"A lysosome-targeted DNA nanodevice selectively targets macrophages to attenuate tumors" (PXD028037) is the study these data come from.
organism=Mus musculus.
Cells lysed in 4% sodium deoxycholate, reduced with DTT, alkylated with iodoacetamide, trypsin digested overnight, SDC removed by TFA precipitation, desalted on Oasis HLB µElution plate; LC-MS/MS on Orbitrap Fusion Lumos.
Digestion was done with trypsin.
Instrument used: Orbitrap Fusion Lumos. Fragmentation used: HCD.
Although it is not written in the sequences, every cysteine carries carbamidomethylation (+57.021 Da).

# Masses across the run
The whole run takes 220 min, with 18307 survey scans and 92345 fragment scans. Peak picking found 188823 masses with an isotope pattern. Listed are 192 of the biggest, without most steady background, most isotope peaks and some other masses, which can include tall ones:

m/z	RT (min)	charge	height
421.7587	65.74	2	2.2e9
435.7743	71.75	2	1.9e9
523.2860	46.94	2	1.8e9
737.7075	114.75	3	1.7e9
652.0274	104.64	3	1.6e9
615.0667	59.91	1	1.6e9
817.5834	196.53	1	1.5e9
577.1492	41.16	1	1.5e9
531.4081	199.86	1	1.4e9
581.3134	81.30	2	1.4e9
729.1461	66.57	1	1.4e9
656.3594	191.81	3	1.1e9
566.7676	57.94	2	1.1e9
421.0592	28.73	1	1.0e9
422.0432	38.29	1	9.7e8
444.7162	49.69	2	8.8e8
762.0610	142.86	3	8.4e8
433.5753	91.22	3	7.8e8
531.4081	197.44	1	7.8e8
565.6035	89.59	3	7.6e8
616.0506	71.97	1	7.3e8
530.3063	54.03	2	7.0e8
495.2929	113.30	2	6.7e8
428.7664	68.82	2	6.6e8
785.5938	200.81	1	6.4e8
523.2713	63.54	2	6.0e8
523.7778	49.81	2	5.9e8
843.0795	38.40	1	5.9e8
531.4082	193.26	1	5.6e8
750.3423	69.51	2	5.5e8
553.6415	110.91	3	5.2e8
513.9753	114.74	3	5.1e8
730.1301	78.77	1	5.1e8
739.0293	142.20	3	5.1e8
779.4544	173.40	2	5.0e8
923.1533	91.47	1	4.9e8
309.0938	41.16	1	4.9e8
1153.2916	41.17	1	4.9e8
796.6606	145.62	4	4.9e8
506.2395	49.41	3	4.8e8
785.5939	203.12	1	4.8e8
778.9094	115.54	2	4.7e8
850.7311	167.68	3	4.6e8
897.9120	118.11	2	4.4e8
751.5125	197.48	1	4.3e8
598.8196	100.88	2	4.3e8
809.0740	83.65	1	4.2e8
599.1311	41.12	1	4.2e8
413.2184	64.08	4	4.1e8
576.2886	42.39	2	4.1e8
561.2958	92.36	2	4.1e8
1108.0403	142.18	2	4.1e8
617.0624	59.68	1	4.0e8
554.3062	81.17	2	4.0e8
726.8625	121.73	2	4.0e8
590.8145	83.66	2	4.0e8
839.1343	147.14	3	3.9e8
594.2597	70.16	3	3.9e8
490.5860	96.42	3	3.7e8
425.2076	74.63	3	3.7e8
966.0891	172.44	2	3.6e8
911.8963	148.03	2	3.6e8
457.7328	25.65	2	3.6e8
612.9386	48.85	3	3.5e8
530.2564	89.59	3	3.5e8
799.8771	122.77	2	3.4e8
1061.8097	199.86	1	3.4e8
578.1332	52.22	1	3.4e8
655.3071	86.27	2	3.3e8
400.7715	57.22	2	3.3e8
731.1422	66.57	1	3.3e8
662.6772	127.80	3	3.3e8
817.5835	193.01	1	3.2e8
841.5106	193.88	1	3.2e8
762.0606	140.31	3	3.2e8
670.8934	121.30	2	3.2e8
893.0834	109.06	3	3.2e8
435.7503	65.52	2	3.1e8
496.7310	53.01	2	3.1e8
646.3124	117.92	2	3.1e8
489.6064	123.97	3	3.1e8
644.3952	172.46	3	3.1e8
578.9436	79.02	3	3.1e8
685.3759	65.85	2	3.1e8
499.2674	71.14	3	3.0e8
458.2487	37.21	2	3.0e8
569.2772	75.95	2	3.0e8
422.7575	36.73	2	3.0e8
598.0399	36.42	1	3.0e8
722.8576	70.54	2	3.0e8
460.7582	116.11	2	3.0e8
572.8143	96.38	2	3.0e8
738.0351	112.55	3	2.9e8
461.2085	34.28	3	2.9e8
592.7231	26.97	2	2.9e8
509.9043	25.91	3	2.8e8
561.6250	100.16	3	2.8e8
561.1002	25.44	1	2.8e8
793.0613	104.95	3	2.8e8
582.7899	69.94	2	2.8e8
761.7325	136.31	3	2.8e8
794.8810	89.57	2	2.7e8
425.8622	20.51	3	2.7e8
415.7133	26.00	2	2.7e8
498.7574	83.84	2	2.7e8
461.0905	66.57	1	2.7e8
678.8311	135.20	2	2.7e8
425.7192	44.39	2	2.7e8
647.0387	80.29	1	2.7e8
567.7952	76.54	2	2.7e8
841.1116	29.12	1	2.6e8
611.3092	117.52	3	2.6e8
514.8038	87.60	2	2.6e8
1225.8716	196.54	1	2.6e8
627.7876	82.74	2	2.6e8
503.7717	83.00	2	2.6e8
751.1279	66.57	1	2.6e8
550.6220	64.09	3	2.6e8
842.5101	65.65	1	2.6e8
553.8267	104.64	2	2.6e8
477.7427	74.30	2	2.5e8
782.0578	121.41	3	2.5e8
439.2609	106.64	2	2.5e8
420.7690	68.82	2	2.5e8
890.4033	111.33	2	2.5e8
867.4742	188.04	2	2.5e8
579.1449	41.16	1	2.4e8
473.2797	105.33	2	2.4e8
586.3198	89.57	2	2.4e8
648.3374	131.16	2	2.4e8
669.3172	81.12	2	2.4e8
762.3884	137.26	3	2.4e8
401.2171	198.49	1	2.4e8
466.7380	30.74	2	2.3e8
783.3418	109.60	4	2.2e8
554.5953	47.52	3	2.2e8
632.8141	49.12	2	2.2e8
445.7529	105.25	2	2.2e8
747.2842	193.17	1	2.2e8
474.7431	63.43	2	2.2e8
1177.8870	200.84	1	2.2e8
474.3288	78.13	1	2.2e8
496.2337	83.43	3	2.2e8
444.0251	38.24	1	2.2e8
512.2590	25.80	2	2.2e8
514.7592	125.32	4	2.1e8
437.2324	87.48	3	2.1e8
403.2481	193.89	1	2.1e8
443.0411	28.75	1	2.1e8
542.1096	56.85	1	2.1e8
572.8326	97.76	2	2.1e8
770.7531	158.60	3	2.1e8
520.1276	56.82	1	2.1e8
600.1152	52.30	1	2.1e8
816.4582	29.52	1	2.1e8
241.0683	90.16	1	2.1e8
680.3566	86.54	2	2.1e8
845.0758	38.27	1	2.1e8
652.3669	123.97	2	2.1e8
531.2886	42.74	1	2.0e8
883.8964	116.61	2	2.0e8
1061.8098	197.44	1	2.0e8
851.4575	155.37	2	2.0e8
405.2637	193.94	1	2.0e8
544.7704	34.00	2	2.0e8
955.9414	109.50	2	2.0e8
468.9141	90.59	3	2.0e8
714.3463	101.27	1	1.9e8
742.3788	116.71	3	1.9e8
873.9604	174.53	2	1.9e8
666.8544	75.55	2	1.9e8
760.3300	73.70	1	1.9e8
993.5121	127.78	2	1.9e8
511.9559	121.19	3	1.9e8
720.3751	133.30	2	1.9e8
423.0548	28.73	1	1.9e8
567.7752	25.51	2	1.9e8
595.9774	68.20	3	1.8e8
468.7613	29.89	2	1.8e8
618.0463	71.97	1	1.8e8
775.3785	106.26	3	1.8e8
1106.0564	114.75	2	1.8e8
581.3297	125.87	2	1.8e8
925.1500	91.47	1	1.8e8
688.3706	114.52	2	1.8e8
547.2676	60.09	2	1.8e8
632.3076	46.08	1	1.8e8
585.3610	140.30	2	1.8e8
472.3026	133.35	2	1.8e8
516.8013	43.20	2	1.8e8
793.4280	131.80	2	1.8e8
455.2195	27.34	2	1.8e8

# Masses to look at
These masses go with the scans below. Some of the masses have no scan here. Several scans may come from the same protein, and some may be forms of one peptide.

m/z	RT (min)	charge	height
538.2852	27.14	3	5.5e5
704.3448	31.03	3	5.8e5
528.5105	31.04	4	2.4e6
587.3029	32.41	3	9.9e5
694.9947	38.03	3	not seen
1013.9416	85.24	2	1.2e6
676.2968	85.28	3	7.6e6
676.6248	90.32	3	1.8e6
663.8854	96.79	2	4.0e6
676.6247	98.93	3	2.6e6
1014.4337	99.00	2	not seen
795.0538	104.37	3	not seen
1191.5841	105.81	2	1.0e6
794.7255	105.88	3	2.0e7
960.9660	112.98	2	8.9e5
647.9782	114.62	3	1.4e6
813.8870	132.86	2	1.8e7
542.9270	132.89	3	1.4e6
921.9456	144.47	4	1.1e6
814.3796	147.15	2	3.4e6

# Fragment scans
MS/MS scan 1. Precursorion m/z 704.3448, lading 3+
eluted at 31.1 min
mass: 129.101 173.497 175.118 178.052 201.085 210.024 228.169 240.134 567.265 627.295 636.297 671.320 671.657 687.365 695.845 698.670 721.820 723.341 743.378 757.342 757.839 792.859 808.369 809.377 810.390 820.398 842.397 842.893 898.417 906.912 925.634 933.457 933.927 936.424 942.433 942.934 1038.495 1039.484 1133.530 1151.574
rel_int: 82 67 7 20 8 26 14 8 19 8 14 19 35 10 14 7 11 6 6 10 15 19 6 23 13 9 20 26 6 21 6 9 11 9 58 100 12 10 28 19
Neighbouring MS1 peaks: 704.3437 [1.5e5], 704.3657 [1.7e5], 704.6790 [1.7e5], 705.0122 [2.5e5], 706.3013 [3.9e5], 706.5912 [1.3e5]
Top candidate: VKAEVAAGDHPTDAEMKGER
Confidence in the match: strong, 90%
Labelled peaks: y1 175.118, b2 228.169, y10²⁺ 567.265, y11-NH3²⁺ 627.295, y19³⁺ 671.320, y19³⁺ iso1 671.657, precursor-NH3³⁺ 698.670, y13²⁺ 721.820, y14²⁺ 757.342, y14²⁺ iso1 757.839, y15²⁺ 792.859, y7 820.398, y16²⁺ 842.397, y16²⁺ iso1 842.893, y17-NH3²⁺ 898.417, y17²⁺ 906.912, y18-NH3²⁺ 933.927, y18²⁺ 942.433, y18²⁺ iso1 942.934, y10 1133.530

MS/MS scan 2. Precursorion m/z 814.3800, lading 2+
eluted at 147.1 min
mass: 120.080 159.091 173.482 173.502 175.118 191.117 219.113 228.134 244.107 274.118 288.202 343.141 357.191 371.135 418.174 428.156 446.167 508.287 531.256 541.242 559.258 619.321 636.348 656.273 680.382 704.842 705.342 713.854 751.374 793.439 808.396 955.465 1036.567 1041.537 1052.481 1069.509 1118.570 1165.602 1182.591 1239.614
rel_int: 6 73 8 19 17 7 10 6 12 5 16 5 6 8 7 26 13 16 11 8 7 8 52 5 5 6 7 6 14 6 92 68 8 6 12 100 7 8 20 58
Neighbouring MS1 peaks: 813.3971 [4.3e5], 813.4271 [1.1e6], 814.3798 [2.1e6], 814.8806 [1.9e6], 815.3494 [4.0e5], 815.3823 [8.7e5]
Top candidate: N(deam)SWGLNFGDQGYIR
Confidence in the match: very strong, 98%
Labelled peaks: immonium F 120.080, immonium W 159.091, y1 175.118, int LN 228.134, int WG 244.107, int SW 274.118, y2 288.202, int WGL 357.191, b3-H2O 371.135, a4 418.174, b4-H2O 428.156, b4 446.167, y4 508.287, a5 531.256, b5-H2O 541.242, b5 559.258, y5-NH3 619.321, y5 636.348, b6-NH3 656.273, y12-NH3²⁺ 704.842, y12-NH3²⁺ iso1 705.342, y6 751.374, y7 808.396, y8 955.465, y9-NH3 1052.481, y9 1069.509, y10 1182.591, y11 1239.614

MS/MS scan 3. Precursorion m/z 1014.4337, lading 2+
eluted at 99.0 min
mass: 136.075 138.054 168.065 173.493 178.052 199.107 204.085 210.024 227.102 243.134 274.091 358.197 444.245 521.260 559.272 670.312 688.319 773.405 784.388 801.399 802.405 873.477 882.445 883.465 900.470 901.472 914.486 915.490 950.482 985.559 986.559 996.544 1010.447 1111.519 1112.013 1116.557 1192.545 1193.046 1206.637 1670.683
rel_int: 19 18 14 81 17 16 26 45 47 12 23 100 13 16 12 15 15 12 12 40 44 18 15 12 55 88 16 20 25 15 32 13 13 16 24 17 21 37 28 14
Top candidate: NNKN(deam)HCGIASYCSYPEI
Confidence in the match: very weak, 35%
Competing matches: N(deam)NKNHCGIASYCSYPEI - very weak, 15%
Labelled peaks, assuming the first: immonium Y 136.075, y2-H2O 243.134, y3 358.197, y4 521.260, b9 1010.447, b14 1670.683

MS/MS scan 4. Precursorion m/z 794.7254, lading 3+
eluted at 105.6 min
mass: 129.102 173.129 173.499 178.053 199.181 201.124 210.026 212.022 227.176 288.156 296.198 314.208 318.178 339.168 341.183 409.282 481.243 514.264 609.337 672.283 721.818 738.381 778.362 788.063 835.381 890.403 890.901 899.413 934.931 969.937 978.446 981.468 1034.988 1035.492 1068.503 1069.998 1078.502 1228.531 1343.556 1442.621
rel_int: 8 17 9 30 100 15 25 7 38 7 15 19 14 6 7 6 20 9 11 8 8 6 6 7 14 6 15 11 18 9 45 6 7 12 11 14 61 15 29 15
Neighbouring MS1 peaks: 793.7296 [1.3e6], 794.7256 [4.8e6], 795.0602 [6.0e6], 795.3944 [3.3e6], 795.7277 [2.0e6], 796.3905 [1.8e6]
Top candidate: LISLSAQNLVDCSNEEKYGNK
Confidence in the match: very strong, 99%
Labelled peaks: y1-H2O 129.102, int IS-CO 173.129, a2 199.181, int IS 201.124, b2 227.176, int SLS 288.156, b3-H2O 296.198, b3 314.208, y3 318.178, b4-H2O 409.282, y4 481.243, y5 609.337, y11²⁺ 672.283, y12²⁺ 721.818, y6 738.381, y13²⁺ 778.362, y14²⁺ 835.381, y15-H2O²⁺ 890.403, y15-NH3²⁺ 890.901, y15²⁺ 899.413, y16²⁺ 934.931, y17-NH3²⁺ 969.937, y17²⁺ 978.446, y8 981.468, y18²⁺ 1034.988, y18²⁺ iso1 1035.492, y9 1068.503, y19-NH3²⁺ 1069.998, y19²⁺ 1078.502, y10 1228.531, y11 1343.556, y12 1442.621

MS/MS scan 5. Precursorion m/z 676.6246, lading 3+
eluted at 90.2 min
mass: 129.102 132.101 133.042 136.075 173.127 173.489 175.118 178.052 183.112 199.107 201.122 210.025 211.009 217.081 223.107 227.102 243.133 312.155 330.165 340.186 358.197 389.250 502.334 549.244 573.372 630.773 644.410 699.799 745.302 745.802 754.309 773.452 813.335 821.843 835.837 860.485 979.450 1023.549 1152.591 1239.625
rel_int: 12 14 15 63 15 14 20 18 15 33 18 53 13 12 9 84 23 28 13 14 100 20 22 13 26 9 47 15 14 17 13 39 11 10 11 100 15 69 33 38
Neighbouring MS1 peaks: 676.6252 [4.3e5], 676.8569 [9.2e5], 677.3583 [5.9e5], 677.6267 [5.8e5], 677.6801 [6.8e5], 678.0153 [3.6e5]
Top candidate: NNKN(deam)HCGIASYCSYPEI
Confidence in the match: weak, 50%
Competing matches: N(deam)NKNHCGIASYCSYPEI - very weak, 20%; NN(deam)KNHCGIASYCSYPEI - very weak, 15%
Labelled peaks, assuming the first: y1 132.101, immonium C(cam) 133.042, immonium Y 136.075, y2-H2O 243.133, y3-H2O 340.186, y3 358.197, b10²⁺ 549.244, b11²⁺ 630.773, b13-H2O²⁺ 745.302, b13-H2O²⁺ iso1 745.802, b13²⁺ 754.309, b14²⁺ 835.837

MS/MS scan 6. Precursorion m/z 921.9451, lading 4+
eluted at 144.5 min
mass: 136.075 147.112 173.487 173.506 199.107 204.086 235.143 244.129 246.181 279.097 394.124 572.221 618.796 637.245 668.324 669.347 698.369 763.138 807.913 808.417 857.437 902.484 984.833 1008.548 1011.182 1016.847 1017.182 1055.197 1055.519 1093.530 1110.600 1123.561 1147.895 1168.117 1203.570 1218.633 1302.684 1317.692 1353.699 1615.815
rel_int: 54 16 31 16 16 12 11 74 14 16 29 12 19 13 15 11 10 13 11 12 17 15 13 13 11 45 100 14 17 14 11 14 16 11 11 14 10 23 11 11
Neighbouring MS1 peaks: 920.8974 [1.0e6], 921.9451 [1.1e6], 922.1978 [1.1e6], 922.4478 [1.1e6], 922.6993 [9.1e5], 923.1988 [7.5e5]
Top candidate: SGVYDDPSCTGNVNHGVLVVGYGTLDGKDYWLVK
Confidence in the match: strong, 90%
Labelled peaks: immonium Y 136.075, y1 147.112, b3 244.129, y2 246.181, int YD 279.097, int YDD 394.124, b6 637.245, y11²⁺ 669.347, y14²⁺ 807.913, y14²⁺ iso1 808.417, y15²⁺ 857.437, y8 1008.548, y28³⁺ 1016.847, y28³⁺ iso1 1017.182, y29³⁺ 1055.197, y30³⁺ 1093.530, y9 1123.561, y31³⁺ 1147.895, y10-H2O 1218.633

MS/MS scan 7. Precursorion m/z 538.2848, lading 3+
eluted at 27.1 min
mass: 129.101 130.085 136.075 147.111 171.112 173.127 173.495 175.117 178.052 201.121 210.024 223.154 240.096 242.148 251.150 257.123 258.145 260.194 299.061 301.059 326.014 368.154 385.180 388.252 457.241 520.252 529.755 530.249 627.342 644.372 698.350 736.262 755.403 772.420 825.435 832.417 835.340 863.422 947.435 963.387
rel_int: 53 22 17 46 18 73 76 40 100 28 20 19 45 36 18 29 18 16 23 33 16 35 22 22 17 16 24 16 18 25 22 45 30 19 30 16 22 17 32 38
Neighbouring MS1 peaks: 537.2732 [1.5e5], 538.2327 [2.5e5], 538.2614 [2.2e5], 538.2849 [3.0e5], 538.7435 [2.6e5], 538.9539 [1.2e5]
Top candidate: SLQQQQQQQQLQK
Confidence in the match: very strong, 99%
Labelled peaks: y1-H2O 129.101, y1-NH3 130.085, y1 147.111, a2 173.127, b2 201.121, y2-NH3 258.145, int QQQ 385.180, y3 388.252, b4 457.241, y5-NH3 627.342, y5 644.372, y11-NH3²⁺ 698.350, y6-NH3 755.403, y6 772.420

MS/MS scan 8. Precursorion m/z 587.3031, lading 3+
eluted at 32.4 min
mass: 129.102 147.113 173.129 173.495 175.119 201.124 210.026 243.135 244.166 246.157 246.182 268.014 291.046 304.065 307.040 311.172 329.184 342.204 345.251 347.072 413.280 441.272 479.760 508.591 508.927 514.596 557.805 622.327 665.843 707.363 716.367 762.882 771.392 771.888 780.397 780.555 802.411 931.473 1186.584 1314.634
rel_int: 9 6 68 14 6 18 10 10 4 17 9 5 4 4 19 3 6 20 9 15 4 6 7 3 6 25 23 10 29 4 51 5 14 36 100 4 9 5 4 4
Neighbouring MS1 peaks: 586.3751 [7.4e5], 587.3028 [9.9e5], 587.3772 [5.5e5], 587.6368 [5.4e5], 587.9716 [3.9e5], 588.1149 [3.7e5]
Top candidate: TVQTSEGVRPTAASEAR
Confidence in the match: very strong, 99%
Labelled peaks: a2 173.129, y1 175.119, b2 201.124, y2 246.157, b3-H2O 311.172, b3 329.184, y11²⁺ 557.805, y12²⁺ 622.327, y13²⁺ 665.843, y14-H2O²⁺ 707.363, y14²⁺ 716.367, y15-H2O²⁺ 771.392, y15-NH3²⁺ 771.888, y15²⁺ 780.397, y8 802.411

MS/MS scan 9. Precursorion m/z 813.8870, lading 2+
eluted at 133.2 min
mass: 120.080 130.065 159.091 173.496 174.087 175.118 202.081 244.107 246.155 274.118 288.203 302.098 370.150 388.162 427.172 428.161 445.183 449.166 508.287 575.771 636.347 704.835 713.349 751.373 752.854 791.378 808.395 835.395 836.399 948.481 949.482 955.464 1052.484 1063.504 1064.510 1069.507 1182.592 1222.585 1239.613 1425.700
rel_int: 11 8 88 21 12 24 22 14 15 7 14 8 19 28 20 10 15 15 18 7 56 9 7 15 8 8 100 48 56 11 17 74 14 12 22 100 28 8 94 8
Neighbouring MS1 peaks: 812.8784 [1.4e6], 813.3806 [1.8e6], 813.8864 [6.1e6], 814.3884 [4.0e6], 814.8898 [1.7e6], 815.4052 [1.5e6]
Against scan 2, this peptide measures about 0.99 Da lighter. The peaks in common include that scan's y4, y5, y6, y7, y8, y9, y10 and y11. Moved by the same mass: scan 2's b4 to 445.183.
Top candidate: NSWGLNFGDQGYIR
Confidence in the match: very strong, 99%
Labelled peaks: immonium F 120.080, immonium W 159.091, a2 174.087, y1 175.118, b2 202.081, int WG 244.107, int SW 274.118, y2 288.203, b3-H2O 370.150, b3 388.162, b4-H2O 427.172, b4-NH3 428.161, b4 445.183, y4 508.287, y5 636.347, y12-NH3²⁺ 704.835, y12²⁺ 713.349, y6 751.373, y7 808.395, y8 955.464, y9-NH3 1052.484, y9 1069.507, y10 1182.592, y11-NH3 1222.585, y11 1239.613, y12 1425.700

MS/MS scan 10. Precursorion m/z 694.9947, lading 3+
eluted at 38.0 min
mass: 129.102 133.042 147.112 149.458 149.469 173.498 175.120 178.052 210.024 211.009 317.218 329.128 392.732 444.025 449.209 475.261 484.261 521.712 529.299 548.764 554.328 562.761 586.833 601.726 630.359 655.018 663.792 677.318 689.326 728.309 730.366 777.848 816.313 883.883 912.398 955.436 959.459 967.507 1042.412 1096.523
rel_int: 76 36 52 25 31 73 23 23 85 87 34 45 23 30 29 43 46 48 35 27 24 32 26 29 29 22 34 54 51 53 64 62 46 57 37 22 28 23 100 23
Top candidate: RDCAVKPCHSDEVPDGIK
Confidence in the match: very strong, 99%
Labelled peaks: y1-H2O 129.102, immonium C(cam) 133.042, y1 147.112, y3 317.218, y5 529.299, y10²⁺ 548.764, b9²⁺ 562.761, b11²⁺ 663.792, y12²⁺ 677.318, precursor-NH3³⁺ 689.326, b12²⁺ 728.309, b6 730.366, b13²⁺ 777.848, b15²⁺ 883.883, b16²⁺ 912.398, y17-NH3²⁺ 955.436, y9 959.459, y10 1096.523

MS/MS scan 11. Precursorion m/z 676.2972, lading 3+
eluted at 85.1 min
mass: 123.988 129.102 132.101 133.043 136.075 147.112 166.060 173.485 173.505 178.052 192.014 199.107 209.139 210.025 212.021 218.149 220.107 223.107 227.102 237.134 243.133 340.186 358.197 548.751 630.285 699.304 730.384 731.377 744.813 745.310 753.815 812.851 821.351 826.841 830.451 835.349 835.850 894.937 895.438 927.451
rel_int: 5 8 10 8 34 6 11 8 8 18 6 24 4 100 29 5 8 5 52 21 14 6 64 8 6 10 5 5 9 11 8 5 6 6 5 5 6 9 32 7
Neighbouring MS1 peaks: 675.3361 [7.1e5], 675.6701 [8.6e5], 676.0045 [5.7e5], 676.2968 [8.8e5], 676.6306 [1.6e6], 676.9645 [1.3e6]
Top candidate: NNKNHCGIASYCSYPEI
Confidence in the match: strong, 90%
Labelled peaks: y1 132.101, immonium C(cam) 133.043, immonium Y 136.075, y2-H2O 243.133, y3-H2O 340.186, y3 358.197, b10²⁺ 548.751, b11²⁺ 630.285, b13-H2O²⁺ 744.813, b13-H2O²⁺ iso1 745.310, b13²⁺ 753.815, b14-NH3²⁺ 826.841, b14²⁺ 835.349, y14²⁺ 835.850

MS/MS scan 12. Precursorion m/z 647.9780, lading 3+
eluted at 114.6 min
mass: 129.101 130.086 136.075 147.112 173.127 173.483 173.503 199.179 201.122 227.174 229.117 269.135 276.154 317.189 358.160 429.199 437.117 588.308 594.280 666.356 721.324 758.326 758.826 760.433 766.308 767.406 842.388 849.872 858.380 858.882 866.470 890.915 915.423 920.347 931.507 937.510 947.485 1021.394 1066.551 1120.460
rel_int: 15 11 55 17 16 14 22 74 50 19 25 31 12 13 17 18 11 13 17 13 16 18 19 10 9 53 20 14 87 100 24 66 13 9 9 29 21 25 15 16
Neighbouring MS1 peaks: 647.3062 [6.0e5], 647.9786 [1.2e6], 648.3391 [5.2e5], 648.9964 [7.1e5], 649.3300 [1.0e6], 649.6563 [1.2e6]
Top candidate: LISLSAQNLVDCSNEEK with a sodium ion in place of a proton (+21.982 Da) (unlocalised)
Confidence in the match: weak, 40%
Labelled peaks: y1-H2O 129.101, y1-NH3 130.086, y1 147.112, a2 199.179, b2 227.174, y2 276.154, y13²⁺ 758.326, y13²⁺ iso1 758.826, y6 766.308, y15-NH3²⁺ 849.872, y15²⁺ 858.380, y15²⁺ iso1 858.882

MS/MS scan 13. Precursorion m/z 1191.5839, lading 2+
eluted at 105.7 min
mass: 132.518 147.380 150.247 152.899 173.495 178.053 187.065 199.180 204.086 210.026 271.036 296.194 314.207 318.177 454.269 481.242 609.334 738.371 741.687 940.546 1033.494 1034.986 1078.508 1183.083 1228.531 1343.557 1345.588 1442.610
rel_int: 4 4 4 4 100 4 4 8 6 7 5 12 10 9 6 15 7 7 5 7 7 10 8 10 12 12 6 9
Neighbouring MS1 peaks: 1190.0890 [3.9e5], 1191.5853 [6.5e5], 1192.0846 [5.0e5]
Same neutral mass as scan 4, in a different charge state and at about the same time. Shared peaks include scan 4's y4, y5, y6, y10, y11, y12, y18²⁺ and y19²⁺.
Top candidate: LISLSAQNLVDCSNEEKYGNK
Confidence in the match: strong, 90%
Labelled peaks: a2 199.180, b3-H2O 296.194, b3 314.207, y3 318.177, y4 481.242, y5 609.334, y6 738.371, b9 940.546, y18²⁺ 1034.986, y19²⁺ 1078.508, precursor-NH3²⁺ 1183.083, y10 1228.531, y11 1343.557, y12 1442.610

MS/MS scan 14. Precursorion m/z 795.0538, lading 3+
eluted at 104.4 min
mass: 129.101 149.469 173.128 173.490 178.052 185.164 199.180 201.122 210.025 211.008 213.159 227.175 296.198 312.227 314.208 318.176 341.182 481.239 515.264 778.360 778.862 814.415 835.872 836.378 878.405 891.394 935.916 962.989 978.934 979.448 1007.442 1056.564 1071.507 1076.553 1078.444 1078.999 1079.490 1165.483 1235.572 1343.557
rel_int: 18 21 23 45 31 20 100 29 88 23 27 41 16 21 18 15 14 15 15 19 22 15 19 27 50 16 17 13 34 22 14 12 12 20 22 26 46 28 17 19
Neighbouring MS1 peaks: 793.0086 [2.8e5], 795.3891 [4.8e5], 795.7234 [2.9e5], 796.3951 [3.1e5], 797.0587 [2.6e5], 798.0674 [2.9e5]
Compared with scan 4, the neutral mass is about 0.99 Da heavier. The peaks in common include scan 4's b2, b3, y3, y4, y11 and y13²⁺. Moved by the same mass, divided by the ion's charge: that scan's y14²⁺ to 835.872, y17²⁺ to 978.934, y19²⁺ to 1078.999.
Top candidate: LISLSAQN(deam)LVDCSNEEKYGNK
Confidence in the match: strong, 85%
Labelled peaks: y1-H2O 129.101, a2 199.180, b2 227.175, b3-H2O 296.198, b3 314.208, y3 318.176, y4 481.239, y13²⁺ 778.360, y13²⁺ iso1 778.862, y14²⁺ 835.872, y14²⁺ iso1 836.378, y15-NH3²⁺ 891.394, y17²⁺ 978.934, y19²⁺ 1078.999, y11 1343.557

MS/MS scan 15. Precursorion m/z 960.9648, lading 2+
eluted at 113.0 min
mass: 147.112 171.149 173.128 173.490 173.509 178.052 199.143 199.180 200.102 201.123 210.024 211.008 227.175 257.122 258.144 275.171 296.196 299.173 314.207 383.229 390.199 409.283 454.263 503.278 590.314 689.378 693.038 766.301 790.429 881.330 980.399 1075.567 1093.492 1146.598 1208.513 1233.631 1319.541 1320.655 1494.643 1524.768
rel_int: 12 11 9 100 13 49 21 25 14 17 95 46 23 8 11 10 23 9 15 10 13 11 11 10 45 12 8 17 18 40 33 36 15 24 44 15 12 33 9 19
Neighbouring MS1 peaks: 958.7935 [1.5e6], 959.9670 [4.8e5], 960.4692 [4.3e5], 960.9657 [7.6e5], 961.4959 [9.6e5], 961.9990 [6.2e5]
Compared with scan 14, this peptide measures about 462.22 Da lighter. Recurring here: that scan's b2 and b3. Shifted by that mass: that scan's y11 to 881.330 (y7 here).
Top candidate: LISLSAQN(deam)LVDCSNEEK
Confidence in the match: very strong, 98%
Labelled peaks: y1 147.112, a2 199.180, b2 227.175, y2-H2O 258.144, b3-H2O 296.196, b3 314.207, b4-H2O 409.283, y6 766.301, y7 881.330, y8 980.399, y9 1093.492, y10 1208.513, y11-NH3 1319.541, y13 1494.643

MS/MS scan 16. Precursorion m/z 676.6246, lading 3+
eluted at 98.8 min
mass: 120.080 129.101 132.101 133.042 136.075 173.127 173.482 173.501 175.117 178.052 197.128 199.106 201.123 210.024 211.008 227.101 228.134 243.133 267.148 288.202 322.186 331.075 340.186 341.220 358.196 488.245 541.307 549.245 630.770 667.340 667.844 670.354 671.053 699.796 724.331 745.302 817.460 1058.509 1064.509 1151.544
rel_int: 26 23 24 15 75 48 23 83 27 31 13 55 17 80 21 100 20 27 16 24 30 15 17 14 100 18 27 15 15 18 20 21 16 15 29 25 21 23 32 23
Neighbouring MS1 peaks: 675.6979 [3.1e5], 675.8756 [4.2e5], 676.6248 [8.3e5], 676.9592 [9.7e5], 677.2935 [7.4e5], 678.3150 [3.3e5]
Top candidate: N(deam)NKNHCGIASYCSYPEI
Confidence in the match: weak, 40%
Competing matches: NN(deam)KNHCGIASYCSYPEI - very weak, 30%; NNKN(deam)HCGIASYCSYPEI - very weak, 15%
Labelled peaks, assuming the first: y1 132.101, immonium C(cam) 133.042, immonium Y 136.075, y2-H2O 243.133, y3-H2O 340.186, y3 358.196, b10²⁺ 549.245, b11²⁺ 630.770, b13-H2O²⁺ 745.302

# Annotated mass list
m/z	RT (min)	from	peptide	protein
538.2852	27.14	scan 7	SLQQQQQQQQLQK	Mink1
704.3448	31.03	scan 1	VKAEVAAGDHPTDAEMKGER	Fkbp4
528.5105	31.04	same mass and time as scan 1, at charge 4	VKAEVAAGDHPTDAEMKGER	Fkbp4
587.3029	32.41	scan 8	TVQTSEGVRPTAASEAR	Afg1l
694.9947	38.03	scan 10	RDCAVKPCHSDEVPDGIK	Ero1a
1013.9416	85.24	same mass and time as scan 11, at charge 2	NNKNHCGIASYCSYPEI	Ctss
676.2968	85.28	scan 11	NNKNHCGIASYCSYPEI	Ctss
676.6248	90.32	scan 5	NNKN(deam)HCGIASYCSYPEI (site uncertain)	Ctss
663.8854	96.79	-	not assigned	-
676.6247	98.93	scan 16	N(deam)NKNHCGIASYCSYPEI (only a guess)	Ctss, if the peptide is right
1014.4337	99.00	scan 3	NNKN(deam)HCGIASYCSYPEI (only a guess)	Ctss, if the peptide is right
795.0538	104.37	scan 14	LISLSAQN(deam)LVDCSNEEKYGNK	Ctss
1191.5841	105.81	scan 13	LISLSAQNLVDCSNEEKYGNK	Ctss
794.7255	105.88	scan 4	LISLSAQNLVDCSNEEKYGNK	Ctss
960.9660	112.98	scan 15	LISLSAQN(deam)LVDCSNEEK	Ctss
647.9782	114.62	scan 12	LISLSAQNLVDCSNEEK, carrying a sodium ion in place of a proton (+21.982 Da) at an undetermined site (only a guess)	Ctss, if the peptide is right
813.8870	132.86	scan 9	NSWGLNFGDQGYIR	Ctss
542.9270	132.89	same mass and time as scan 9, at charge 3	NSWGLNFGDQGYIR	Ctss
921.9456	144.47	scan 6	SGVYDDPSCTGNVNHGVLVVGYGTLDGKDYWLVK	Ctss
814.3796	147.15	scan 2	N(deam)SWGLNFGDQGYIR	Ctss

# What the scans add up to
- Scans 2, 4, 5, 6, 9, 11, 13, 14 and 15: 5 peptides of Cathepsin S (Ctss, O70370). These scans cover residues 167-187, 273-320 and 324-340 of its 340 residues. Scans 3, 12 and 16 may belong here too.